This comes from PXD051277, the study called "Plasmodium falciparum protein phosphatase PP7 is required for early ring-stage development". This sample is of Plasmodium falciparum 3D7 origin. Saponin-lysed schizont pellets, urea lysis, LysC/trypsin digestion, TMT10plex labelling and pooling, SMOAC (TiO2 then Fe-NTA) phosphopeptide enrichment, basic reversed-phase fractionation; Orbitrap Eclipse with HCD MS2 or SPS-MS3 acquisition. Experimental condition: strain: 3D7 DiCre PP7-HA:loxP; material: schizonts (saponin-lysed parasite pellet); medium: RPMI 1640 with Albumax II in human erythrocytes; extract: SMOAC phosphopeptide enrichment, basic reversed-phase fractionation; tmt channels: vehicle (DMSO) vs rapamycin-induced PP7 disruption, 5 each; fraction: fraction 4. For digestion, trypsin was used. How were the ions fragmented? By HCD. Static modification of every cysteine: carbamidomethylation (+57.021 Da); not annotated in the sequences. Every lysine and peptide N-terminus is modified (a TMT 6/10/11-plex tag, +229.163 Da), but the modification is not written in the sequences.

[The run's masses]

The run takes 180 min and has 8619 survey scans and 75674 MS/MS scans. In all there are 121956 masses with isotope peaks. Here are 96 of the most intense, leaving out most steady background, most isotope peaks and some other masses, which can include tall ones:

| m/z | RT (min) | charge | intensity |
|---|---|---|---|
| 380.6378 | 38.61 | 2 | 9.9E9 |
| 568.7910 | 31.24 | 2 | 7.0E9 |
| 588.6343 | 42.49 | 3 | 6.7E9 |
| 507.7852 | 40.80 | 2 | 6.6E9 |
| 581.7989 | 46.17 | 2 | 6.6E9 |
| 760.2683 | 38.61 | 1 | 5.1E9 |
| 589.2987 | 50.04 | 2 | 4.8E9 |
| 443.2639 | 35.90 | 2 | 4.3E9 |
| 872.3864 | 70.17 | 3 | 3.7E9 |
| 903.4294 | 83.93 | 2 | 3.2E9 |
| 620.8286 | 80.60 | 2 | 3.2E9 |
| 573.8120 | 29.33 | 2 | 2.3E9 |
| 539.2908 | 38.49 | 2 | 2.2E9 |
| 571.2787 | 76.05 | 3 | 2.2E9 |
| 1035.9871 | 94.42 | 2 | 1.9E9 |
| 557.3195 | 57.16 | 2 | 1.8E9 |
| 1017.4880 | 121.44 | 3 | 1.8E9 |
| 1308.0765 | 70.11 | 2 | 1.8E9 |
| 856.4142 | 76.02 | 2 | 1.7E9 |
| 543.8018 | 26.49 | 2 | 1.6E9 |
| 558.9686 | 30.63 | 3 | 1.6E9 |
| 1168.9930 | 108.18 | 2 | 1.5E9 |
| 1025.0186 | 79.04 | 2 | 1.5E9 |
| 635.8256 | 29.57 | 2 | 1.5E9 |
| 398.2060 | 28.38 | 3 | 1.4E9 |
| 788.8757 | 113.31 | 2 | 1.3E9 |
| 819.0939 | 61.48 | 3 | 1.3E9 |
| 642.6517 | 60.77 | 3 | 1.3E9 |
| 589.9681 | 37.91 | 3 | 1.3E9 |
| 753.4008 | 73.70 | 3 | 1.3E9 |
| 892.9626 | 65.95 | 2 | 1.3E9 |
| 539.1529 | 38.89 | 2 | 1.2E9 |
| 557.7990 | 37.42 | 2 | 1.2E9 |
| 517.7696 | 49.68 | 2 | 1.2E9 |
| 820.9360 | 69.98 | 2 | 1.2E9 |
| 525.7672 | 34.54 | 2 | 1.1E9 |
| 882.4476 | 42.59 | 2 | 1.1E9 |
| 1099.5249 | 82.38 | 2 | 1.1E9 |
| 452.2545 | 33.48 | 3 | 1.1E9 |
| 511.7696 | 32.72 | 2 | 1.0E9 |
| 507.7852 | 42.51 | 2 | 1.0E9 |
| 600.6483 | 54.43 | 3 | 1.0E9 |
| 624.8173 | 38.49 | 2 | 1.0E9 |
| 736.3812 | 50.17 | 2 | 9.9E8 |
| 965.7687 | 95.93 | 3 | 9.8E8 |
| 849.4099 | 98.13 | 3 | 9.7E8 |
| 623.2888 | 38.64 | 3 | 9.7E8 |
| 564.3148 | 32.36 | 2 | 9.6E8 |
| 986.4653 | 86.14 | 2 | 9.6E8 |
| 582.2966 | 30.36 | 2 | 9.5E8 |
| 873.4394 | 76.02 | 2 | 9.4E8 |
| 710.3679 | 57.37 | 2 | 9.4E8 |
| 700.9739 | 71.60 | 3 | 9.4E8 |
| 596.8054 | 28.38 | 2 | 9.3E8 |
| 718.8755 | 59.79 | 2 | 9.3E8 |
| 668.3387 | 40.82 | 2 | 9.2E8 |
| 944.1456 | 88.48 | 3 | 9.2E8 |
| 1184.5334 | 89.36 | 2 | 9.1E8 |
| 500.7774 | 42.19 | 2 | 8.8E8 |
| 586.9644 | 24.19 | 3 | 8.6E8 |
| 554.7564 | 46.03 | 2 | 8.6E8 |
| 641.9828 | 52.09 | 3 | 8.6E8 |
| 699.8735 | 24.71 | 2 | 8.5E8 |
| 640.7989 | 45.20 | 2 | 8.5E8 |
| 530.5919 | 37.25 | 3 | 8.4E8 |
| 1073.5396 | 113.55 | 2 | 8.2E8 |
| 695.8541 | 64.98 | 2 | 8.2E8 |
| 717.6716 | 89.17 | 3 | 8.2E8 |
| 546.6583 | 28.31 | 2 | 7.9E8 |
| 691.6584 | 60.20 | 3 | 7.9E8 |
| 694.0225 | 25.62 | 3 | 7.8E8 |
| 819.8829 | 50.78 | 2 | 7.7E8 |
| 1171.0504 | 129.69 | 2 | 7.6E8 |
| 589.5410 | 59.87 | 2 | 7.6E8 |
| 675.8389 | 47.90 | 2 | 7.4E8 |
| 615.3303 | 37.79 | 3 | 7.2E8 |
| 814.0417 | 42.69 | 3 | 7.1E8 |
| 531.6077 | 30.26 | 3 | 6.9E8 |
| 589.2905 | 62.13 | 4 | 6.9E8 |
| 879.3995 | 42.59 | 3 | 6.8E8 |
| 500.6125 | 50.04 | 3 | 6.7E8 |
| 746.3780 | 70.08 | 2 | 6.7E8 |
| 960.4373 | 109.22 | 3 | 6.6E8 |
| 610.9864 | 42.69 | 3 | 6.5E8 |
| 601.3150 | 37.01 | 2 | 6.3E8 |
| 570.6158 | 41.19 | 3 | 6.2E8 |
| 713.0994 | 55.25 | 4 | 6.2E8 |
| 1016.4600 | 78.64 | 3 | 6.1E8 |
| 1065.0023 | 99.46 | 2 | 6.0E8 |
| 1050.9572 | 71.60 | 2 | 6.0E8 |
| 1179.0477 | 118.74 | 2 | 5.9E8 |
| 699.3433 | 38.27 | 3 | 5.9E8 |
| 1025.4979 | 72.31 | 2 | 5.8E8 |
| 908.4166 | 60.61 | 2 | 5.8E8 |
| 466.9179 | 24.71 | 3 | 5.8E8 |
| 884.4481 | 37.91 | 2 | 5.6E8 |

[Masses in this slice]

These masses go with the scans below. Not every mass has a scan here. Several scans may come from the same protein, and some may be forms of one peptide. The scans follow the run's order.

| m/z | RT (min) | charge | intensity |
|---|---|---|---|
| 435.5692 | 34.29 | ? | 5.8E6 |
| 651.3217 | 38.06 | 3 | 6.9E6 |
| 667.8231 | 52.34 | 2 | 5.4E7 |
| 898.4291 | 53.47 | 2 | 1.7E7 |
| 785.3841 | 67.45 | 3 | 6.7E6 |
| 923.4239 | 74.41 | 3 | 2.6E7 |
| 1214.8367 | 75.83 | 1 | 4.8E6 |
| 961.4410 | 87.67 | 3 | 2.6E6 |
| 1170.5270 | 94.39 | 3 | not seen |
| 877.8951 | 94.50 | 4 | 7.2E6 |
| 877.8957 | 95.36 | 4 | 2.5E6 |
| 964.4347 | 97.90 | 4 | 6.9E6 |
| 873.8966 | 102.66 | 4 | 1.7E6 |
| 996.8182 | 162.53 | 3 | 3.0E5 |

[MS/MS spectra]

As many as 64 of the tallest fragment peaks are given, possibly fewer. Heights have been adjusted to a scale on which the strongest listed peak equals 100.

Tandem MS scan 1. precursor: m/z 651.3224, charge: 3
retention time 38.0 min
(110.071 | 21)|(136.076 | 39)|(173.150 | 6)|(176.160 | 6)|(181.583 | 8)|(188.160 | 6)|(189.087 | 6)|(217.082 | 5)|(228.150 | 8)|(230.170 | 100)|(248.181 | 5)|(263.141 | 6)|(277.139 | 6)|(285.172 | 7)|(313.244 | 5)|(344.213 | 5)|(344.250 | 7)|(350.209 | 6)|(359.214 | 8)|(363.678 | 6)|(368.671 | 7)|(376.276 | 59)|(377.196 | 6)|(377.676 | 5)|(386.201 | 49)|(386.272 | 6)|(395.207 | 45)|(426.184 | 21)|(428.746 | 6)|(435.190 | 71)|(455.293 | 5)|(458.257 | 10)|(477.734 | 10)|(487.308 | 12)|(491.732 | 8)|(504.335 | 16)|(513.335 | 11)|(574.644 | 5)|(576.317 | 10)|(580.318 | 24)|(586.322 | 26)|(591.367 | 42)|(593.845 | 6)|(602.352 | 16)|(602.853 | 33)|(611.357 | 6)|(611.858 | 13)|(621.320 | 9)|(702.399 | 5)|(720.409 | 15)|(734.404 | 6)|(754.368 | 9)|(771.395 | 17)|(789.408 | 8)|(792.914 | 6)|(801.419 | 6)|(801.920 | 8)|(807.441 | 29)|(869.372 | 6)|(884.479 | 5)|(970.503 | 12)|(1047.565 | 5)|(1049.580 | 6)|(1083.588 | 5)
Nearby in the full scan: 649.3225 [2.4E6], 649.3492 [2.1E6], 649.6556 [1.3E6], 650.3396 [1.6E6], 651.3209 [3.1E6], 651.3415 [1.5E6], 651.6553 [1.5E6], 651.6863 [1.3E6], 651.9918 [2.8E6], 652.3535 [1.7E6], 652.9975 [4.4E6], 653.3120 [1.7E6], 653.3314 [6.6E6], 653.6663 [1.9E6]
Sequences that fit: {"RS(ph)NSDIYSESQK": 0.99}
Marked peaks:
(110.071 | 21) = none|(136.076 | 39) = Y immonium|(173.150 | 6) = none|(176.160 | 6) = none|(181.583 | 8) = none|(188.160 | 6) = none|(189.087 | 6) = int SE-CO|(217.082 | 5) = int SE|(228.150 | 8) = b2-H3PO4 2+|(230.170 | 100) = cleaved tag|(248.181 | 5) = none|(263.141 | 6) = none|(277.139 | 6) = b2 2+|(285.172 | 7) = b3-H3PO4 2+|(313.244 | 5) = none|(344.213 | 5) = none|(344.250 | 7) = none|(350.209 | 6) = none|(359.214 | 8) = none|(363.678 | 6) = none|(368.671 | 7) = b4-H2O 2+|(376.276 | 59) = y1|(377.196 | 6) = none|(377.676 | 5) = b4 2+|(386.201 | 49) = b5-H3PO4 2+|(386.272 | 6) = b1|(395.207 | 45) = none|(426.184 | 21) = b5-H2O 2+|(428.746 | 6) = none|(435.190 | 71) = b5 2+|(455.293 | 5) = b2-H3PO4|(458.257 | 10) = none|(477.734 | 10) = none|(487.308 | 12) = y2-NH3|(491.732 | 8) = b6 2+|(504.335 | 16) = y2|(513.335 | 11) = none|(574.644 | 5) = none|(576.317 | 10) = none|(580.318 | 24) = none|(586.322 | 26) = none|(591.367 | 42) = y3|(593.845 | 6) = none|(602.352 | 16) = none|(602.853 | 33) = none|(611.357 | 6) = none|(611.858 | 13) = none|(621.320 | 9) = none|(702.399 | 5) = y4-H2O|(720.409 | 15) = y4|(734.404 | 6) = none|(754.368 | 9) = none|(771.395 | 17) = b5-H3PO4|(789.408 | 8) = none|(792.914 | 6) = none|(801.419 | 6) = none|(801.920 | 8) = none|(807.441 | 29) = y5|(869.372 | 6) = b5|(884.479 | 5) = b6-H3PO4|(970.503 | 12) = y6|(1047.565 | 5) = none|(1049.580 | 6) = none|(1083.588 | 5) = y7

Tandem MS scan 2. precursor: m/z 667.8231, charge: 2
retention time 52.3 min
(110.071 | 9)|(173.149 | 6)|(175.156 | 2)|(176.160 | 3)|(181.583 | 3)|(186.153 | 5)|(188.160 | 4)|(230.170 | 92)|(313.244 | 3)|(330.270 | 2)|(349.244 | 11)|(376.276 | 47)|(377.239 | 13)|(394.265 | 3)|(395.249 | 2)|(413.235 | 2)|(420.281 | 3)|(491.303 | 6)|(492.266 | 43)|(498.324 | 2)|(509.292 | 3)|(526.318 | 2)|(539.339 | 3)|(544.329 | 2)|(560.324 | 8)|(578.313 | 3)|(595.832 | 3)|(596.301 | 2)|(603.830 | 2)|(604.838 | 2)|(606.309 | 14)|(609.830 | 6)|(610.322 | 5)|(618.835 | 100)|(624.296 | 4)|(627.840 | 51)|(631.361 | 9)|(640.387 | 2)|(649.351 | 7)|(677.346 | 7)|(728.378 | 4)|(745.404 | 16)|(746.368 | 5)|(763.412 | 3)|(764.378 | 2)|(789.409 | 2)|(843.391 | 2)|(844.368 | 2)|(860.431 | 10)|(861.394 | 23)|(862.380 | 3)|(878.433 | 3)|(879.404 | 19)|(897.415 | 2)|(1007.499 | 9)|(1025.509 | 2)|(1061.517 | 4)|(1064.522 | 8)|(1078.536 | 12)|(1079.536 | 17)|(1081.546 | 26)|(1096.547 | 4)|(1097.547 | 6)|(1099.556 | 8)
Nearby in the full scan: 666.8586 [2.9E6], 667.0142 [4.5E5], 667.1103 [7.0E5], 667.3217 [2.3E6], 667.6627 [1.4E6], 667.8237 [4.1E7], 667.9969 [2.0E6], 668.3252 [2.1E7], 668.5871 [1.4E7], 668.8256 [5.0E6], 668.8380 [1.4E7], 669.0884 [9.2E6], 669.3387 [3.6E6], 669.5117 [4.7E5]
Sequences that fit: {"FDNAS(ph)DK": 0.99}
Marked peaks:
(110.071 | 9) = none|(173.149 | 6) = none|(175.156 | 2) = none|(176.160 | 3) = none|(181.583 | 3) = none|(186.153 | 5) = none|(188.160 | 4) = none|(230.170 | 92) = cleaved tag|(313.244 | 3) = none|(330.270 | 2) = none|(349.244 | 11) = a1|(376.276 | 47) = y1|(377.239 | 13) = b1|(394.265 | 3) = none|(395.249 | 2) = none|(413.235 | 2) = none|(420.281 | 3) = none|(491.303 | 6) = y2|(492.266 | 43) = b2|(498.324 | 2) = none|(509.292 | 3) = none|(526.318 | 2) = none|(539.339 | 3) = none|(544.329 | 2) = none|(560.324 | 8) = y3-H3PO4|(578.313 | 3) = a3|(595.832 | 3) = none|(596.301 | 2) = none|(603.830 | 2) = none|(604.838 | 2) = none|(606.309 | 14) = b3|(609.830 | 6) = none|(610.322 | 5) = none|(618.835 | 100) = p-H3PO4 2+|(624.296 | 4) = none|(627.840 | 51) = none|(631.361 | 9) = y4-H3PO4|(640.387 | 2) = none|(649.351 | 7) = a4|(677.346 | 7) = b4|(728.378 | 4) = none|(745.404 | 16) = y5-H3PO4|(746.368 | 5) = b5-H3PO4|(763.412 | 3) = none|(764.378 | 2) = none|(789.409 | 2) = none|(843.391 | 2) = none|(844.368 | 2) = none|(860.431 | 10) = y6-H3PO4|(861.394 | 23) = b6-H3PO4|(862.380 | 3) = none|(878.433 | 3) = none|(879.404 | 19) = none|(897.415 | 2) = none|(1007.499 | 9) = none|(1025.509 | 2) = none|(1061.517 | 4) = none|(1064.522 | 8) = none|(1078.536 | 12) = none|(1079.536 | 17) = none|(1081.546 | 26) = none|(1096.547 | 4) = none|(1097.547 | 6) = none|(1099.556 | 8) = none

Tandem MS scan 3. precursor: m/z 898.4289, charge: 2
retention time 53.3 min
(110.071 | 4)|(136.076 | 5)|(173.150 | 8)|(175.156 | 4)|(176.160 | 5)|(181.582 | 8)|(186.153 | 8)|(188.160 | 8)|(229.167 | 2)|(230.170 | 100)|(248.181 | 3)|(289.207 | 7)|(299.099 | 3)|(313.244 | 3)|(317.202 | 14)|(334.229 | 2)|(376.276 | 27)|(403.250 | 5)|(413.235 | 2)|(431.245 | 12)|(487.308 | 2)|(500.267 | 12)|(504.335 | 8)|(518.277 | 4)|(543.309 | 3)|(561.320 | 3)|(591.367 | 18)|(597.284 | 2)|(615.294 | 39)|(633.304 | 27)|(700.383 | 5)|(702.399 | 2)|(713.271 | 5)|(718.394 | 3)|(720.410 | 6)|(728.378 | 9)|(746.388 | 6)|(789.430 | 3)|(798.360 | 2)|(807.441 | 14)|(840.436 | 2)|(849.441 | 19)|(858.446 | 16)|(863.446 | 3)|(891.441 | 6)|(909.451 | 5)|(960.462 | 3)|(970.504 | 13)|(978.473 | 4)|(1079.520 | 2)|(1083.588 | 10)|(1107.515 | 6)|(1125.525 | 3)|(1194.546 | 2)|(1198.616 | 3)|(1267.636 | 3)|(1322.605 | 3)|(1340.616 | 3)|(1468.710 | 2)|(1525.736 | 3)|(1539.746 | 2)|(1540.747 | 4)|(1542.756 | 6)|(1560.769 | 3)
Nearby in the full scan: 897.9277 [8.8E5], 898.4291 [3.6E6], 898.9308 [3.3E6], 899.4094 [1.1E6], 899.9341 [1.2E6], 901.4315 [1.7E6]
Against scan 1, the neutral mass is about 156.10 Da lighter. The peaks in common include scan 1's y1, y2, y3, y4, y5, y6 and y7. Shifted by that mass: scan 1's b5 to 713.27 (b4 here).
Sequences that fit: {"SNS(ph)DIYSESQK": 0.99}
Marked peaks:
(110.071 | 4) = none|(136.076 | 5) = Y immonium|(173.150 | 8) = none|(175.156 | 4) = none|(176.160 | 5) = none|(181.582 | 8) = none|(186.153 | 8) = none|(188.160 | 8) = none|(229.167 | 2) = none|(230.170 | 100) = cleaved tag|(248.181 | 3) = none|(289.207 | 7) = a1|(299.099 | 3) = none|(313.244 | 3) = none|(317.202 | 14) = b1|(334.229 | 2) = none|(376.276 | 27) = y1|(403.250 | 5) = a2|(413.235 | 2) = b2-H2O|(431.245 | 12) = b2|(487.308 | 2) = y2-NH3|(500.267 | 12) = b3-H3PO4|(504.335 | 8) = y2|(518.277 | 4) = none|(543.309 | 3) = none|(561.320 | 3) = none|(591.367 | 18) = y3|(597.284 | 2) = none|(615.294 | 39) = b4-H3PO4|(633.304 | 27) = none|(700.383 | 5) = none|(702.399 | 2) = y4-H2O|(713.271 | 5) = b4|(718.394 | 3) = none|(720.410 | 6) = y4|(728.378 | 9) = b5-H3PO4|(746.388 | 6) = none|(789.430 | 3) = y5-H2O|(798.360 | 2) = none|(807.441 | 14) = y5|(840.436 | 2) = none|(849.441 | 19) = p-H3PO4 2+|(858.446 | 16) = none|(863.446 | 3) = none|(891.441 | 6) = b6-H3PO4|(909.451 | 5) = none|(960.462 | 3) = none|(970.504 | 13) = y6|(978.473 | 4) = b7-H3PO4|(1079.520 | 2) = none|(1083.588 | 10) = y7|(1107.515 | 6) = b8-H3PO4|(1125.525 | 3) = none|(1194.546 | 2) = b9-H3PO4|(1198.616 | 3) = y8|(1267.636 | 3) = y9-H3PO4|(1322.605 | 3) = b10-H3PO4|(1340.616 | 3) = none|(1468.710 | 2) = none|(1525.736 | 3) = none|(1539.746 | 2) = none|(1540.747 | 4) = none|(1542.756 | 6) = none|(1560.769 | 3) = none

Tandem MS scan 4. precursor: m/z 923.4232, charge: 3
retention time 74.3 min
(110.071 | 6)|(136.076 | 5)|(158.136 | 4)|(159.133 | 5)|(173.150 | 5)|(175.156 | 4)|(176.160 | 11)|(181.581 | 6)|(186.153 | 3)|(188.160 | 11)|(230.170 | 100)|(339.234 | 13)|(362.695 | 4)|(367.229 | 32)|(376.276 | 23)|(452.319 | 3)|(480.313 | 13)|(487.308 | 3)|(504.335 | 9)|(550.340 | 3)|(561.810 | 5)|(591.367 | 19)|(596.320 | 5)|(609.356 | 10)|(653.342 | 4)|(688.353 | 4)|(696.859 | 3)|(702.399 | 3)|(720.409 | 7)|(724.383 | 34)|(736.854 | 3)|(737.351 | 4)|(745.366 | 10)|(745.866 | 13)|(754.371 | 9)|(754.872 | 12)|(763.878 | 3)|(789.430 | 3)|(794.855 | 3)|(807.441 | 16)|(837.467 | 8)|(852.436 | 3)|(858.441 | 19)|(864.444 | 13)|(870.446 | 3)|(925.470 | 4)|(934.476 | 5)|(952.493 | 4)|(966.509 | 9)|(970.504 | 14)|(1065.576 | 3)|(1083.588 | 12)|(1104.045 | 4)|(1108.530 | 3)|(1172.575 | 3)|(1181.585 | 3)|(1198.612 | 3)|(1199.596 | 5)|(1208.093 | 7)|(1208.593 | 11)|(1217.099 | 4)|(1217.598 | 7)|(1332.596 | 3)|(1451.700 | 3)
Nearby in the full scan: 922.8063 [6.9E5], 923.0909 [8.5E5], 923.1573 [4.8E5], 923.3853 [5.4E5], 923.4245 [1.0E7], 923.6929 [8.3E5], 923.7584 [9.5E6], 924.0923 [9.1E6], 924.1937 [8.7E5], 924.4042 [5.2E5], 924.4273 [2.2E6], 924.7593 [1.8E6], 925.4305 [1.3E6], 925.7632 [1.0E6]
Relative to scan 1, this peptide measures about 816.30 Da heavier. The peaks in common include that scan's y1, y2, y3, y4, y5, y6 and y7.
Sequences that fit: {"HLEDLERS(ph)NS(ph)DIYSESQK": 0.60, "HLEDLERS(ph)NSDIYS(ph)ESQK": 0.35}
Positional isomers that this scan does not fully resolve.
Marked peaks, taking the likeliest candidate:
(110.071 | 6) = H immonium|(136.076 | 5) = Y immonium|(158.136 | 4) = none|(159.133 | 5) = none|(173.150 | 5) = none|(175.156 | 4) = none|(176.160 | 11) = none|(181.581 | 6) = none|(186.153 | 3) = none|(188.160 | 11) = none|(230.170 | 100) = cleaved tag|(339.234 | 13) = a1|(362.695 | 4) = b4 2+|(367.229 | 32) = b1|(376.276 | 23) = y1|(452.319 | 3) = a2|(480.313 | 13) = b2|(487.308 | 3) = y2-NH3|(504.335 | 9) = y2|(550.340 | 3) = none|(561.810 | 5) = b7 2+|(591.367 | 19) = y3|(596.320 | 5) = b8-H3PO4 2+|(609.356 | 10) = b3|(653.342 | 4) = b9-H3PO4 2+|(688.353 | 4) = none|(696.859 | 3) = none|(702.399 | 3) = y4-H2O|(720.409 | 7) = y4|(724.383 | 34) = b4|(736.854 | 3) = none|(737.351 | 4) = none|(745.366 | 10) = none|(745.866 | 13) = none|(754.371 | 9) = none|(754.872 | 12) = none|(763.878 | 3) = none|(789.430 | 3) = y5-H2O|(794.855 | 3) = none|(807.441 | 16) = y5|(837.467 | 8) = b5|(852.436 | 3) = none|(858.441 | 19) = none|(864.444 | 13) = none|(870.446 | 3) = none|(925.470 | 4) = none|(934.476 | 5) = none|(952.493 | 4) = y6-H2O|(966.509 | 9) = b6|(970.504 | 14) = y6|(1065.576 | 3) = y7-H2O|(1083.588 | 12) = y7|(1104.045 | 4) = none|(1108.530 | 3) = none|(1172.575 | 3) = none|(1181.585 | 3) = y8-NH3|(1198.612 | 3) = y8|(1199.596 | 5) = none|(1208.093 | 7) = none|(1208.593 | 11) = none|(1217.099 | 4) = none|(1217.598 | 7) = none|(1332.596 | 3) = none|(1451.700 | 3) = none

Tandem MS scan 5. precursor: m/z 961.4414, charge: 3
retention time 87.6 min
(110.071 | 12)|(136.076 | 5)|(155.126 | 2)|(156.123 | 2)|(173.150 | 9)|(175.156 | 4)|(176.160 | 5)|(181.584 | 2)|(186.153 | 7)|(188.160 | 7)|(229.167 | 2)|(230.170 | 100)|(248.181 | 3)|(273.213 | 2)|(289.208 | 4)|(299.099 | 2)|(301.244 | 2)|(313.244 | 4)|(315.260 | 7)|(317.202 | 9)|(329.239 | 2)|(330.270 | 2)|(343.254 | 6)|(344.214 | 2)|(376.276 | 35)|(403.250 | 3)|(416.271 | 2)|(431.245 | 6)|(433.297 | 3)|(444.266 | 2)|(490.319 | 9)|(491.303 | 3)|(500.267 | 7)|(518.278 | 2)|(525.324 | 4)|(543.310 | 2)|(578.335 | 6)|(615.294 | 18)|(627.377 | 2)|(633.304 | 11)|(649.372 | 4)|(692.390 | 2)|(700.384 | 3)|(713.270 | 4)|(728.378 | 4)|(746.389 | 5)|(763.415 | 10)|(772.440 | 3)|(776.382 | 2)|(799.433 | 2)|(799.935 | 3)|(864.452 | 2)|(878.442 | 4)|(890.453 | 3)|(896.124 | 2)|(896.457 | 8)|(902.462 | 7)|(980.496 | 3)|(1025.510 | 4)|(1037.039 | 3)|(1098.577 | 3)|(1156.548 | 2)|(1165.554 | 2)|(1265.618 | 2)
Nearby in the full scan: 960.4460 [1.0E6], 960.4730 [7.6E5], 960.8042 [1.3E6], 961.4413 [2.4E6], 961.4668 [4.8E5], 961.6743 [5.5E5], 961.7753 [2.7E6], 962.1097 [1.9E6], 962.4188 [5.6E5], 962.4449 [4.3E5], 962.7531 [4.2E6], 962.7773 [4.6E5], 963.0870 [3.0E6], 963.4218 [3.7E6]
Against scan 3, this peptide measures about 1086.46 Da heavier. Shared peaks include scan 3's b1, b2 and y1.
Sequences that fit: {"SNSDIY(ph)S(ph)ESQKFDNASDK": 0.50, "SNSDIYS(ph)ES(ph)QKFDNASDK": 0.20, "SNS(ph)DIY(ph)SESQKFDNASDK": 0.10, "SNSDIY(ph)SES(ph)QKFDNASDK": 0.10}
Positional isomers that this scan does not fully resolve.
Marked peaks, taking the likeliest candidate:
(110.071 | 12) = none|(136.076 | 5) = Y immonium|(155.126 | 2) = none|(156.123 | 2) = none|(173.150 | 9) = none|(175.156 | 4) = none|(176.160 | 5) = none|(181.584 | 2) = none|(186.153 | 7) = none|(188.160 | 7) = none|(229.167 | 2) = none|(230.170 | 100) = cleaved tag|(248.181 | 3) = none|(273.213 | 2) = none|(289.208 | 4) = a1|(299.099 | 2) = none|(301.244 | 2) = none|(313.244 | 4) = none|(315.260 | 7) = none|(317.202 | 9) = b1|(329.239 | 2) = none|(330.270 | 2) = none|(343.254 | 6) = none|(344.214 | 2) = none|(376.276 | 35) = y1|(403.250 | 3) = a2|(416.271 | 2) = none|(431.245 | 6) = b2|(433.297 | 3) = none|(444.266 | 2) = none|(490.319 | 9) = none|(491.303 | 3) = y2|(500.267 | 7) = b3-H2O|(518.278 | 2) = b3|(525.324 | 4) = none|(543.310 | 2) = none|(578.335 | 6) = y3|(615.294 | 18) = b4-H2O|(627.377 | 2) = none|(633.304 | 11) = b4|(649.372 | 4) = y4|(692.390 | 2) = none|(700.384 | 3) = none|(713.270 | 4) = none|(728.378 | 4) = b5-H2O|(746.389 | 5) = b5|(763.415 | 10) = y5|(772.440 | 3) = none|(776.382 | 2) = none|(799.433 | 2) = y10 2+|(799.935 | 3) = y10 2+ M+1|(864.452 | 2) = none|(878.442 | 4) = y6|(890.453 | 3) = none|(896.124 | 2) = none|(896.457 | 8) = none|(902.462 | 7) = none|(980.496 | 3) = none|(1025.510 | 4) = y7|(1037.039 | 3) = none|(1098.577 | 3) = none|(1156.548 | 2) = none|(1165.554 | 2) = none|(1265.618 | 2) = none

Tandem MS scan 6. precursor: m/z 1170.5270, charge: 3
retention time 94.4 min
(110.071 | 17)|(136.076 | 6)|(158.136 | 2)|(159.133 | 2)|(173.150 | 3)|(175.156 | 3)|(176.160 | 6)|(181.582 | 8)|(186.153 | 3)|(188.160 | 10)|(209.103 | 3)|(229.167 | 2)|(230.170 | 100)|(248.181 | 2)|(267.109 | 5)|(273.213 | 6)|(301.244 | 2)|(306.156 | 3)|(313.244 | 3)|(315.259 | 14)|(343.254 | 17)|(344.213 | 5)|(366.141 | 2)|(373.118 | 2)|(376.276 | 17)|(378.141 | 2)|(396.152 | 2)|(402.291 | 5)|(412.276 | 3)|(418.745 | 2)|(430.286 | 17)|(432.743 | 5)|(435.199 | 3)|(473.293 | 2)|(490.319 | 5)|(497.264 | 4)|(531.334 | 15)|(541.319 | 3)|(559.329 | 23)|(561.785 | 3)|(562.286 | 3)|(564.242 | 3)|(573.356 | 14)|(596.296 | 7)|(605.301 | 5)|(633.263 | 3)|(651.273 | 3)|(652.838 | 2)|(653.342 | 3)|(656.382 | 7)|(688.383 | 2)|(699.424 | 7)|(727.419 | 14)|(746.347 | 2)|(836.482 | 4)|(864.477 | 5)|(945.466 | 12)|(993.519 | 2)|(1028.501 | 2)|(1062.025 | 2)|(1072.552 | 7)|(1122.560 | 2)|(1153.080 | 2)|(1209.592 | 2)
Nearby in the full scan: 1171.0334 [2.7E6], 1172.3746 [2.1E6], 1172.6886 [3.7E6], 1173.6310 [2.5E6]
Sequences that fit: {"LSEPAHEESIYFTYRS(ph)VT(ph)PCDM(ox)NK as its M+1 isotope": 0.20, "LSEPAHEESIY(ph)FTYRSVT(ph)PCDM(ox)NK as its M+1 isotope": 0.15, "LSEPAHEES(ph)IYFTYRS(ph)VTPCDM(ox)NK as its M+1 isotope": 0.10, "LSEPAHEESIYFT(ph)YRSVT(ph)PCDM(ox)NK as its M+1 isotope": 0.10}
Positional isomers that this scan does not fully resolve.
Marked peaks, taking the likeliest candidate:
(110.071 | 17) = H immonium|(136.076 | 6) = Y immonium|(158.136 | 2) = none|(159.133 | 2) = none|(173.150 | 3) = none|(175.156 | 3) = none|(176.160 | 6) = none|(181.582 | 8) = none|(186.153 | 3) = none|(188.160 | 10) = none|(209.103 | 3) = int AH|(229.167 | 2) = none|(230.170 | 100) = cleaved tag|(248.181 | 2) = none|(267.109 | 5) = int HE|(273.213 | 6) = none|(301.244 | 2) = none|(306.156 | 3) = int PAH|(313.244 | 3) = none|(315.259 | 14) = a1|(343.254 | 17) = b1|(344.213 | 5) = none|(366.141 | 2) = none|(373.118 | 2) = int PCD|(376.276 | 17) = y1|(378.141 | 2) = int VT(ph)P|(396.152 | 2) = int HEE|(402.291 | 5) = a2|(412.276 | 3) = b2-H2O|(418.745 | 2) = none|(430.286 | 17) = b2|(432.743 | 5) = b6 2+|(435.199 | 3) = int EPAH|(473.293 | 2) = y2-NH3|(490.319 | 5) = y2|(497.264 | 4) = b7 2+|(531.334 | 15) = a3|(541.319 | 3) = b3-H2O|(559.329 | 23) = b3|(561.785 | 3) = b8 2+|(562.286 | 3) = b8 2+ M+1|(564.242 | 3) = int PAHEE|(573.356 | 14) = y3-CH4SO|(596.296 | 7) = b9-H2O 2+|(605.301 | 5) = b9 2+|(633.263 | 3) = none|(651.273 | 3) = int PAHEES|(652.838 | 2) = b10-H2O 2+|(653.342 | 3) = b10-H2O 2+ M+1|(656.382 | 7) = b4|(688.383 | 2) = y4-CH4SO|(699.424 | 7) = a5|(727.419 | 14) = b5|(746.347 | 2) = none|(836.482 | 4) = a6|(864.477 | 5) = b6|(945.466 | 12) = y6-CH4SO|(993.519 | 2) = b7|(1028.501 | 2) = none|(1062.025 | 2) = none|(1072.552 | 7) = none|(1122.560 | 2) = b8|(1153.080 | 2) = none|(1209.592 | 2) = b9

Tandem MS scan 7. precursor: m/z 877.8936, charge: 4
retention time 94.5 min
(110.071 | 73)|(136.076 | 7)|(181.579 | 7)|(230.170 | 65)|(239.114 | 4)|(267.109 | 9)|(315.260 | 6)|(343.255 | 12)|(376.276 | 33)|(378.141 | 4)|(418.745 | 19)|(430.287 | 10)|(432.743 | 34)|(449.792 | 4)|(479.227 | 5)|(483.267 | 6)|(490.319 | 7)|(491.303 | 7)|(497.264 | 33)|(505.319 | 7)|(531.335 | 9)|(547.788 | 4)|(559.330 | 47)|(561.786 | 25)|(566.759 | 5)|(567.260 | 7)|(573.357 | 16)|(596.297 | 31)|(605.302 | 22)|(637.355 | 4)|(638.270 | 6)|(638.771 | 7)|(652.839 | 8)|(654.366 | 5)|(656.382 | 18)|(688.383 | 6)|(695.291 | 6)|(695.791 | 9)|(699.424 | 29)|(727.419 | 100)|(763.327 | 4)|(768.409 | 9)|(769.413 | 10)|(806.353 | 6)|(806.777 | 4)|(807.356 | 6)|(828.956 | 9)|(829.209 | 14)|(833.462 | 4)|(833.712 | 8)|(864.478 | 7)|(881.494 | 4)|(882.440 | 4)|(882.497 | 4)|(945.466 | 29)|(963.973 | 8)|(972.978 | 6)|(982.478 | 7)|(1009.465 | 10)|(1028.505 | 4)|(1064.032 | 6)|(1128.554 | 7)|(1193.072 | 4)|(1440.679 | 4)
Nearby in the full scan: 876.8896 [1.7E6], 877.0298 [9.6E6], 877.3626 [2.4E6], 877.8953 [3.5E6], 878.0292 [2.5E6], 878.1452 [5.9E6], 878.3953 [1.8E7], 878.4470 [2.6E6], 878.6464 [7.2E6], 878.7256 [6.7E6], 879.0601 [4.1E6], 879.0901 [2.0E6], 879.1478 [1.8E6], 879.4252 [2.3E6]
Sequences that fit: {"LSEPAHEES(ph)IYFTYRS(ph)VTPCDM(ox)NK": 0.25, "LSEPAHEES(ph)IYFT(ph)YRSVTPCDM(ox)NK": 0.15, "LSEPAHEES(ph)IYFTY(ph)RSVTPCDM(ox)NK": 0.15, "LSEPAHEES(ph)IY(ph)FTYRSVTPCDM(ox)NK": 0.10}
Positional isomers that this scan does not fully resolve.
Marked peaks, taking the likeliest candidate:
(110.071 | 73) = H immonium|(136.076 | 7) = Y immonium|(181.579 | 7) = none|(230.170 | 65) = cleaved tag|(239.114 | 4) = int HE-CO|(267.109 | 9) = int HE|(315.260 | 6) = a1|(343.255 | 12) = b1|(376.276 | 33) = y1|(378.141 | 4) = none|(418.745 | 19) = none|(430.287 | 10) = b2|(432.743 | 34) = b6 2+|(449.792 | 4) = none|(479.227 | 5) = none|(483.267 | 6) = none|(490.319 | 7) = y2|(491.303 | 7) = none|(497.264 | 33) = b7 2+|(505.319 | 7) = none|(531.335 | 9) = a3|(547.788 | 4) = none|(559.330 | 47) = b3|(561.786 | 25) = b8 2+|(566.759 | 5) = none|(567.260 | 7) = none|(573.357 | 16) = y3-CH4SO|(596.297 | 31) = b9-H3PO4 2+|(605.302 | 22) = none|(637.355 | 4) = y3|(638.270 | 6) = none|(638.771 | 7) = none|(652.839 | 8) = b10-H3PO4 2+|(654.366 | 5) = none|(656.382 | 18) = b4|(688.383 | 6) = y4-CH4SO|(695.291 | 6) = none|(695.791 | 9) = none|(699.424 | 29) = a5|(727.419 | 100) = b5|(763.327 | 4) = none|(768.409 | 9) = none|(769.413 | 10) = none|(806.353 | 6) = none|(806.777 | 4) = none|(807.356 | 6) = none|(828.956 | 9) = none|(829.209 | 14) = none|(833.462 | 4) = none|(833.712 | 8) = none|(864.478 | 7) = b6|(881.494 | 4) = none|(882.440 | 4) = none|(882.497 | 4) = none|(945.466 | 29) = y6-CH4SO|(963.973 | 8) = none|(972.978 | 6) = none|(982.478 | 7) = none|(1009.465 | 10) = y6|(1028.505 | 4) = none|(1064.032 | 6) = none|(1128.554 | 7) = none|(1193.072 | 4) = none|(1440.679 | 4) = none

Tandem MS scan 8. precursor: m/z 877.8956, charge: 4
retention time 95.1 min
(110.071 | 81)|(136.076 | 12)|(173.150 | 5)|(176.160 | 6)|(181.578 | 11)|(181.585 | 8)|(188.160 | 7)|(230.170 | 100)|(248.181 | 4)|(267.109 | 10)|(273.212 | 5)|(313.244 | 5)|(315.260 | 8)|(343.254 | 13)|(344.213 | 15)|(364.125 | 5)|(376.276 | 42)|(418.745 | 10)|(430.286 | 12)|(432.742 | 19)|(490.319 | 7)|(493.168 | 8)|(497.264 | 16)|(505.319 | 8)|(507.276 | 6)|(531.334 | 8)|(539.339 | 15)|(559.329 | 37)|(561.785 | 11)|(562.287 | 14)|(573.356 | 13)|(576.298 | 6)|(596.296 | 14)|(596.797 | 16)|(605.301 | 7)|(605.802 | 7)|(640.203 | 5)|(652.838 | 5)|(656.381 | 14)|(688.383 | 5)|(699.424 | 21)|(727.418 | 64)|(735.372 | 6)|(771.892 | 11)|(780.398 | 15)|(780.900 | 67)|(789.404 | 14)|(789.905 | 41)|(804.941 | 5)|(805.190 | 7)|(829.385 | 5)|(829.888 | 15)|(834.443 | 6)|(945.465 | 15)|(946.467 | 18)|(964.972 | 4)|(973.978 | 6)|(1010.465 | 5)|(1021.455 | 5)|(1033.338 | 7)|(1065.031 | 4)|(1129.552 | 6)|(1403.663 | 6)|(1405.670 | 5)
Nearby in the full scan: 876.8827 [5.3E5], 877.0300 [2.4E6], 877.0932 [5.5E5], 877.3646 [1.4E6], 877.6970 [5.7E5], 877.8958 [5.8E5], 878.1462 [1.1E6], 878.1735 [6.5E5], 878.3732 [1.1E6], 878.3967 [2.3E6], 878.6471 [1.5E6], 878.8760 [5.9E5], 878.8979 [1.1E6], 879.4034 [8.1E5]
Sequences that fit: {"LSEPAHEES(ph)IYFTYRS(ph)VTPCDM(ox)NK": 0.30, "LSEPAHEES(ph)IYFT(ph)YRSVTPCDM(ox)NK": 0.20, "LSEPAHEES(ph)IYFTY(ph)RSVTPCDM(ox)NK": 0.20, "LSEPAHEES(ph)IY(ph)FTYRSVTPCDM(ox)NK": 0.15}
Positional isomers that this scan does not fully resolve.
Marked peaks, taking the likeliest candidate:
(110.071 | 81) = H immonium|(136.076 | 12) = Y immonium|(173.150 | 5) = none|(176.160 | 6) = none|(181.578 | 11) = none|(181.585 | 8) = none|(188.160 | 7) = none|(230.170 | 100) = cleaved tag|(248.181 | 4) = none|(267.109 | 10) = none|(273.212 | 5) = none|(313.244 | 5) = none|(315.260 | 8) = a1|(343.254 | 13) = b1|(344.213 | 15) = none|(364.125 | 5) = none|(376.276 | 42) = y1|(418.745 | 10) = none|(430.286 | 12) = b2|(432.742 | 19) = b6 2+|(490.319 | 7) = y2|(493.168 | 8) = none|(497.264 | 16) = b7 2+|(505.319 | 8) = none|(507.276 | 6) = none|(531.334 | 8) = a3|(539.339 | 15) = none|(559.329 | 37) = b3|(561.785 | 11) = b8 2+|(562.287 | 14) = b8 2+ M+1|(573.356 | 13) = y3-CH4SO|(576.298 | 6) = none|(596.296 | 14) = b9-H3PO4 2+|(596.797 | 16) = b9-H3PO4 2+ M+1|(605.301 | 7) = none|(605.802 | 7) = none|(640.203 | 5) = none|(652.838 | 5) = b10-H3PO4 2+|(656.381 | 14) = b4|(688.383 | 5) = y4-CH4SO|(699.424 | 21) = a5|(727.418 | 64) = b5|(735.372 | 6) = none|(771.892 | 11) = none|(780.398 | 15) = none|(780.900 | 67) = none|(789.404 | 14) = none|(789.905 | 41) = none|(804.941 | 5) = none|(805.190 | 7) = none|(829.385 | 5) = none|(829.888 | 15) = none|(834.443 | 6) = none|(945.465 | 15) = y6-CH4SO|(946.467 | 18) = none|(964.972 | 4) = none|(973.978 | 6) = none|(1010.465 | 5) = none|(1021.455 | 5) = none|(1033.338 | 7) = none|(1065.031 | 4) = none|(1129.552 | 6) = none|(1403.663 | 6) = none|(1405.670 | 5) = none

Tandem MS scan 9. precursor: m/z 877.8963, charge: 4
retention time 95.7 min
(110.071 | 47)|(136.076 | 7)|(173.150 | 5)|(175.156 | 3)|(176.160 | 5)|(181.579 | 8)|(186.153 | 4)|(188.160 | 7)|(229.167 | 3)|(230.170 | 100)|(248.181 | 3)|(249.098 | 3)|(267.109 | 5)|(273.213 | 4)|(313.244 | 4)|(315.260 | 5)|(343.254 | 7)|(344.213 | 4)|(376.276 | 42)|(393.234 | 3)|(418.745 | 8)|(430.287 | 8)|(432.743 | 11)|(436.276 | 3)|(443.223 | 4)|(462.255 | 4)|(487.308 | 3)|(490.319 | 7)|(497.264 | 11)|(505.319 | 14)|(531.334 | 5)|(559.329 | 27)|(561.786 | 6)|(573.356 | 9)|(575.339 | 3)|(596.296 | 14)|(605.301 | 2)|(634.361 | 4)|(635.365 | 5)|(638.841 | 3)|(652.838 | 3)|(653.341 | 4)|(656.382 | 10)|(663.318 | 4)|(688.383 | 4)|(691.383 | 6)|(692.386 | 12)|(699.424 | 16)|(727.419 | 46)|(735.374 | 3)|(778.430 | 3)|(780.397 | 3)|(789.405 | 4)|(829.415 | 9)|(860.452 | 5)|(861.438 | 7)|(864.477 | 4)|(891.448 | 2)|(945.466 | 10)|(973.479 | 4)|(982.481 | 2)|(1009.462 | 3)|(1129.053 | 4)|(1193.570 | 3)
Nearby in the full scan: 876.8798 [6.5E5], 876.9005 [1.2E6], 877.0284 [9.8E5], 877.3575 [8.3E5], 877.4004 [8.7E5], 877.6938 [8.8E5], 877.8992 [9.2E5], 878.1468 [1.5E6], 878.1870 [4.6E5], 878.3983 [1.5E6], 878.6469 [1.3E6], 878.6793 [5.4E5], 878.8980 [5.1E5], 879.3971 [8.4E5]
Sequences that fit: {"LSEPAHEES(ph)IYFTYRS(ph)VTPCDM(ox)NK": 0.30, "LSEPAHEES(ph)IYFT(ph)YRSVTPCDM(ox)NK": 0.20, "LSEPAHEES(ph)IYFTY(ph)RSVTPCDM(ox)NK": 0.15, "LSEPAHEES(ph)IY(ph)FTYRSVTPCDM(ox)NK": 0.15}
Positional isomers that this scan does not fully resolve.
Marked peaks, taking the likeliest candidate:
(110.071 | 47) = H immonium|(136.076 | 7) = Y immonium|(173.150 | 5) = none|(175.156 | 3) = none|(176.160 | 5) = none|(181.579 | 8) = none|(186.153 | 4) = none|(188.160 | 7) = none|(229.167 | 3) = none|(230.170 | 100) = cleaved tag|(248.181 | 3) = none|(249.098 | 3) = int HE-H2O|(267.109 | 5) = int HE|(273.213 | 4) = none|(313.244 | 4) = none|(315.260 | 5) = a1|(343.254 | 7) = b1|(344.213 | 4) = none|(376.276 | 42) = y1|(393.234 | 3) = none|(418.745 | 8) = none|(430.287 | 8) = b2|(432.743 | 11) = b6 2+|(436.276 | 3) = none|(443.223 | 4) = none|(462.255 | 4) = none|(487.308 | 3) = none|(490.319 | 7) = y2|(497.264 | 11) = b7 2+|(505.319 | 14) = none|(531.334 | 5) = a3|(559.329 | 27) = b3|(561.786 | 6) = b8 2+|(573.356 | 9) = y3-CH4SO|(575.339 | 3) = none|(596.296 | 14) = b9-H3PO4 2+|(605.301 | 2) = none|(634.361 | 4) = none|(635.365 | 5) = none|(638.841 | 3) = none|(652.838 | 3) = b10-H3PO4 2+|(653.341 | 4) = b10-H3PO4 2+ M+1|(656.382 | 10) = b4|(663.318 | 4) = none|(688.383 | 4) = y4-CH4SO|(691.383 | 6) = none|(692.386 | 12) = none|(699.424 | 16) = a5|(727.419 | 46) = b5|(735.374 | 3) = none|(778.430 | 3) = none|(780.397 | 3) = none|(789.405 | 4) = none|(829.415 | 9) = none|(860.452 | 5) = none|(861.438 | 7) = none|(864.477 | 4) = b6|(891.448 | 2) = none|(945.466 | 10) = y6-CH4SO|(973.479 | 4) = none|(982.481 | 2) = none|(1009.462 | 3) = y6|(1129.053 | 4) = none|(1193.570 | 3) = none

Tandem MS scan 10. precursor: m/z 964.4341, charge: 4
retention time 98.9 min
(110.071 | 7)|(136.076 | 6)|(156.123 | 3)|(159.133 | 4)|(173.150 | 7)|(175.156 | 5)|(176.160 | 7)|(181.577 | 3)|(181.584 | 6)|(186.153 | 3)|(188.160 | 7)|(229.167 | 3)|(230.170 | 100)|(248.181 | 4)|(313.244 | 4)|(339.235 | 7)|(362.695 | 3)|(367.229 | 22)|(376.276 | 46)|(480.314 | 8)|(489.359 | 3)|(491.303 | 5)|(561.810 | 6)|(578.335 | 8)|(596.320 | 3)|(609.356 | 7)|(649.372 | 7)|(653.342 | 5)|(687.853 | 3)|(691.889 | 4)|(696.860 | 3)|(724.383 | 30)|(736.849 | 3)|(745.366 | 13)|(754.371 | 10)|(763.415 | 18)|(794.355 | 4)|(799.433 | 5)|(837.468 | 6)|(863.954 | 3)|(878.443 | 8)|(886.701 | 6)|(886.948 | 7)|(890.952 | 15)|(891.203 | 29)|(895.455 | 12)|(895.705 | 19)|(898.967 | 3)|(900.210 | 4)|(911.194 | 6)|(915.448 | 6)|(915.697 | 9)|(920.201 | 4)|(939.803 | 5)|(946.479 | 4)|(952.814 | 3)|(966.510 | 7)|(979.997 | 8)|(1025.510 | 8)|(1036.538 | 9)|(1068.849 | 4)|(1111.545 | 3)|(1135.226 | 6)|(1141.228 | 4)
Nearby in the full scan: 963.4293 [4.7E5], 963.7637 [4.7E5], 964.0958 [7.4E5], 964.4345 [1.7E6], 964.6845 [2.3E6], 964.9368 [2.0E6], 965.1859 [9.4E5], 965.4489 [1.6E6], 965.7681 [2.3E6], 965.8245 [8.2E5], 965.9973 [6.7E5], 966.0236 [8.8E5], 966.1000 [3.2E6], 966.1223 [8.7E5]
Sequences that fit: {"HLEDLERS(ph)NS(ph)DIYS(ph)ESQKFDNASDK": 0.75, "HLEDLERS(ph)NS(ph)DIYSES(ph)QKFDNASDK": 0.10, "HLEDLERS(ph)NSDIY(ph)S(ph)ESQKFDNASDK": 0.05}
Positional isomers that this scan does not fully resolve.
Marked peaks, taking the likeliest candidate:
(110.071 | 7) = H immonium|(136.076 | 6) = Y immonium|(156.123 | 3) = none|(159.133 | 4) = none|(173.150 | 7) = none|(175.156 | 5) = none|(176.160 | 7) = none|(181.577 | 3) = none|(181.584 | 6) = none|(186.153 | 3) = none|(188.160 | 7) = none|(229.167 | 3) = none|(230.170 | 100) = cleaved tag|(248.181 | 4) = none|(313.244 | 4) = none|(339.235 | 7) = a1|(362.695 | 3) = b4 2+|(367.229 | 22) = b1|(376.276 | 46) = y1|(480.314 | 8) = b2|(489.359 | 3) = none|(491.303 | 5) = y2|(561.810 | 6) = b7 2+|(578.335 | 8) = y3|(596.320 | 3) = b8-H3PO4 2+|(609.356 | 7) = b3|(649.372 | 7) = y4|(653.342 | 5) = b9-H3PO4 2+|(687.853 | 3) = none|(691.889 | 4) = y8 2+|(696.860 | 3) = none|(724.383 | 30) = b4|(736.849 | 3) = none|(745.366 | 13) = none|(754.371 | 10) = none|(763.415 | 18) = y5|(794.355 | 4) = b11-H3PO4 2+|(799.433 | 5) = y10 2+|(837.468 | 6) = b5|(863.954 | 3) = y11 2+|(878.443 | 8) = y6|(886.701 | 6) = none|(886.948 | 7) = none|(890.952 | 15) = none|(891.203 | 29) = none|(895.455 | 12) = none|(895.705 | 19) = none|(898.967 | 3) = none|(900.210 | 4) = none|(911.194 | 6) = none|(915.448 | 6) = none|(915.697 | 9) = none|(920.201 | 4) = none|(939.803 | 5) = none|(946.479 | 4) = none|(952.814 | 3) = none|(966.510 | 7) = b6|(979.997 | 8) = y13-H3PO4 2+|(1025.510 | 8) = y7|(1036.538 | 9) = y14-H3PO4 2+|(1068.849 | 4) = none|(1111.545 | 3) = none|(1135.226 | 6) = none|(1141.228 | 4) = none

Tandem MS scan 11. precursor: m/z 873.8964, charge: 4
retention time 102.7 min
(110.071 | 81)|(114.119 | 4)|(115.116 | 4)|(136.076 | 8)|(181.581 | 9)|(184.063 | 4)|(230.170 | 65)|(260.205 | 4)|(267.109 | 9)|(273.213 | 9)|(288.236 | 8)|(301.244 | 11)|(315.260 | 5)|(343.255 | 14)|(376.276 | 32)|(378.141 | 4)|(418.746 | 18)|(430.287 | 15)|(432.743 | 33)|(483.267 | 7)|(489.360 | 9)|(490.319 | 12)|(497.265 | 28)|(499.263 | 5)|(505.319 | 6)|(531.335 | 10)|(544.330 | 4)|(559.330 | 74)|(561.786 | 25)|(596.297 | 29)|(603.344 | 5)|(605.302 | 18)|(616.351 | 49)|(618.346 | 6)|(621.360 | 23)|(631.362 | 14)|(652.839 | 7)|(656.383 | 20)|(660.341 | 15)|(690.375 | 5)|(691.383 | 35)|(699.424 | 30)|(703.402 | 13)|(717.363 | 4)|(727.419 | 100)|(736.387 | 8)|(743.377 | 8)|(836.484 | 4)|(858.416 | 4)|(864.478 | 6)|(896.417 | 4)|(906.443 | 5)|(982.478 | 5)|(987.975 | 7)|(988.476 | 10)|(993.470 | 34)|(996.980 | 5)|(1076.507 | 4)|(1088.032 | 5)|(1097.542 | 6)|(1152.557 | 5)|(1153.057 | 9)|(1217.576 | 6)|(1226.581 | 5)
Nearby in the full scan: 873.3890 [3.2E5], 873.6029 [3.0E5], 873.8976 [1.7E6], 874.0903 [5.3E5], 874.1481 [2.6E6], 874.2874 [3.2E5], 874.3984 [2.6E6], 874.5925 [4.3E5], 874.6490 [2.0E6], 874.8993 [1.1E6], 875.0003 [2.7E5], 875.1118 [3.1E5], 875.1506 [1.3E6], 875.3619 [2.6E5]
Sequences that fit: {"LSEPAHEES(ph)IYFTYRSVT(ph)PCDMNK": 0.60, "LSEPAHEESIYFTYRS(ph)VT(ph)PCDMNK": 0.10, "LSEPAHEESIYFT(ph)YRSVT(ph)PCDMNK": 0.05, "LSEPAHEES(ph)IYFTYRS(ph)VTPCDMNK": 0.05}
Positional isomers that this scan does not fully resolve.
Marked peaks, taking the likeliest candidate:
(110.071 | 81) = H immonium|(114.119 | 4) = none|(115.116 | 4) = none|(136.076 | 8) = Y immonium|(181.581 | 9) = none|(184.063 | 4) = none|(230.170 | 65) = cleaved tag|(260.205 | 4) = none|(267.109 | 9) = int HE|(273.213 | 9) = none|(288.236 | 8) = none|(301.244 | 11) = none|(315.260 | 5) = a1|(343.255 | 14) = b1|(376.276 | 32) = y1|(378.141 | 4) = int VT(ph)P|(418.746 | 18) = none|(430.287 | 15) = b2|(432.743 | 33) = b6 2+|(483.267 | 7) = none|(489.360 | 9) = none|(490.319 | 12) = y2|(497.265 | 28) = b7 2+|(499.263 | 5) = none|(505.319 | 6) = none|(531.335 | 10) = a3|(544.330 | 4) = none|(559.330 | 74) = b3|(561.786 | 25) = b8 2+|(596.297 | 29) = b9-H3PO4 2+|(603.344 | 5) = none|(605.302 | 18) = none|(616.351 | 49) = none|(618.346 | 6) = none|(621.360 | 23) = y3|(631.362 | 14) = none|(652.839 | 7) = b10-H3PO4 2+|(656.383 | 20) = b4|(660.341 | 15) = none|(690.375 | 5) = none|(691.383 | 35) = none|(699.424 | 30) = a5|(703.402 | 13) = none|(717.363 | 4) = none|(727.419 | 100) = b5|(736.387 | 8) = y4|(743.377 | 8) = none|(836.484 | 4) = a6|(858.416 | 4) = none|(864.478 | 6) = b6|(896.417 | 4) = y5|(906.443 | 5) = none|(982.478 | 5) = none|(987.975 | 7) = none|(988.476 | 10) = none|(993.470 | 34) = y6|(996.980 | 5) = y14-H3PO4 2+|(1076.507 | 4) = y7-H3PO4|(1088.032 | 5) = none|(1097.542 | 6) = none|(1152.557 | 5) = none|(1153.057 | 9) = none|(1217.576 | 6) = none|(1226.581 | 5) = none

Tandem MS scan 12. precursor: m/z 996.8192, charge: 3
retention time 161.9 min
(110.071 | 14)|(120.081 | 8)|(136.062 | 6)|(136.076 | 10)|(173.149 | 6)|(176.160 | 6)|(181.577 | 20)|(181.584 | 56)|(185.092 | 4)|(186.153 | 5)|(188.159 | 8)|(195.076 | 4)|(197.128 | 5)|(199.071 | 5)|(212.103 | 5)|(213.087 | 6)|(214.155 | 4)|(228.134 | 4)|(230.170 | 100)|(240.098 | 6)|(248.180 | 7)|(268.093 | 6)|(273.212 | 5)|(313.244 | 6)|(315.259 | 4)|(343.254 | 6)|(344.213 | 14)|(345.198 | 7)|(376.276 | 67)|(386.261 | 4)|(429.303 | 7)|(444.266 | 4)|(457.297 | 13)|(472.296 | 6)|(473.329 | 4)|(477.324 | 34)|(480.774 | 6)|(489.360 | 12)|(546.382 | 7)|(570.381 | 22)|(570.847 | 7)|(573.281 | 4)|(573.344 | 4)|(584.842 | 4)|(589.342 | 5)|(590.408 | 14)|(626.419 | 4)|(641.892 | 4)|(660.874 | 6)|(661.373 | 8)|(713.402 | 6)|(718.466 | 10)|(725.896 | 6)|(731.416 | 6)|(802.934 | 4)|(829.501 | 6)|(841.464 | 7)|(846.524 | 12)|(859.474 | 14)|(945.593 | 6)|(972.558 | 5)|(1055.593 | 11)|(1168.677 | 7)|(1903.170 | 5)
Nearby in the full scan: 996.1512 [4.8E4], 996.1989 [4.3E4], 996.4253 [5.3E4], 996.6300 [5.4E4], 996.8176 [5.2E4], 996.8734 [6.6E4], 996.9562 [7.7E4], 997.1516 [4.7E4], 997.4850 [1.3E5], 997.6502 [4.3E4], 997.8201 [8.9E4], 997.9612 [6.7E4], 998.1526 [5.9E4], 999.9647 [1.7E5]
Sequences that fit: {"LETGTQLT(ph)LS(ph)TEAT(ph)GAVQQITK": 0.40, "LETGTQLT(ph)LST(ph)EAT(ph)GAVQQITK": 0.35, "LETGTQLT(ph)LS(ph)T(ph)EATGAVQQITK": 0.20}
Positional isomers that this scan does not fully resolve.
Marked peaks, taking the likeliest candidate:
(110.071 | 14) = none|(120.081 | 8) = none|(136.062 | 6) = none|(136.076 | 10) = none|(173.149 | 6) = none|(176.160 | 6) = none|(181.577 | 20) = none|(181.584 | 56) = none|(185.092 | 4) = none|(186.153 | 5) = none|(188.159 | 8) = none|(195.076 | 4) = none|(197.128 | 5) = none|(199.071 | 5) = none|(212.103 | 5) = none|(213.087 | 6) = none|(214.155 | 4) = none|(228.134 | 4) = int GAV|(230.170 | 100) = cleaved tag|(240.098 | 6) = none|(248.180 | 7) = none|(268.093 | 6) = none|(273.212 | 5) = none|(313.244 | 6) = none|(315.259 | 4) = a1|(343.254 | 6) = b1|(344.213 | 14) = none|(345.198 | 7) = none|(376.276 | 67) = y1|(386.261 | 4) = none|(429.303 | 7) = none|(444.266 | 4) = none|(457.297 | 13) = none|(472.296 | 6) = b2|(473.329 | 4) = none|(477.324 | 34) = y2|(480.774 | 6) = none|(489.360 | 12) = none|(546.382 | 7) = none|(570.381 | 22) = none|(570.847 | 7) = none|(573.281 | 4) = none|(573.344 | 4) = b3|(584.842 | 4) = none|(589.342 | 5) = none|(590.408 | 14) = y3|(626.419 | 4) = none|(641.892 | 4) = none|(660.874 | 6) = none|(661.373 | 8) = none|(713.402 | 6) = b5-H2O|(718.466 | 10) = y4|(725.896 | 6) = none|(731.416 | 6) = b5|(802.934 | 4) = none|(829.501 | 6) = y5-NH3|(841.464 | 7) = b6-H2O|(846.524 | 12) = y5|(859.474 | 14) = b6|(945.593 | 6) = y6|(972.558 | 5) = b7|(1055.593 | 11) = b8-H3PO4|(1168.677 | 7) = b9-H3PO4|(1903.170 | 5) = none

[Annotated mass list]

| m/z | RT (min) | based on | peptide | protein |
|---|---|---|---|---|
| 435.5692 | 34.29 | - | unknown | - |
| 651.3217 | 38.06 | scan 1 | RS(ph)NSDIYSESQK | GAP45 |
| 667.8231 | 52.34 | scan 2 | FDNAS(ph)DK | GAP45 |
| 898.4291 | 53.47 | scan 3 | SNS(ph)DIYSESQK | GAP45 |
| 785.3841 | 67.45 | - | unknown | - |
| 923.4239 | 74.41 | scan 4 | HLEDLERS(ph)NS(ph)DIYSESQK (site uncertain) | GAP45 |
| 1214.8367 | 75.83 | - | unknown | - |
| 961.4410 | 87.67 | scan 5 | SNSDIY(ph)S(ph)ESQKFDNASDK (site uncertain) | GAP45 |
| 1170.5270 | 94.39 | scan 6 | LSEPAHEESIYFTYRS(ph)VT(ph)PCDM(ox)NK as its M+1 isotope (only a guess) | GAP45, if the peptide is right |
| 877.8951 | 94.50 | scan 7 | LSEPAHEES(ph)IYFTYRS(ph)VTPCDM(ox)NK (only a guess) | GAP45, if the peptide is right |
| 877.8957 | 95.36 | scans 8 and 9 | LSEPAHEES(ph)IYFTYRS(ph)VTPCDM(ox)NK (only a guess) | GAP45, if the peptide is right |
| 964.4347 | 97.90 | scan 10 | HLEDLERS(ph)NS(ph)DIYS(ph)ESQKFDNASDK (site uncertain) | GAP45 |
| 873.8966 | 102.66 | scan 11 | LSEPAHEES(ph)IYFTYRSVT(ph)PCDMNK (site uncertain) | GAP45 |
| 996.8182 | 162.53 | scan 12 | LETGTQLT(ph)LS(ph)TEAT(ph)GAVQQITK (site uncertain) | GAP45 |

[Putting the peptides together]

- Scans 1, 2, 3, 4, 5, 8, 10, 11 and 12: 8 peptides of Glideosome-associated protein 45 (GAP45, Q8I5I8). These scans cover residues 94-164 of its 204 residues. Scans 6, 7 and 9 may belong here too.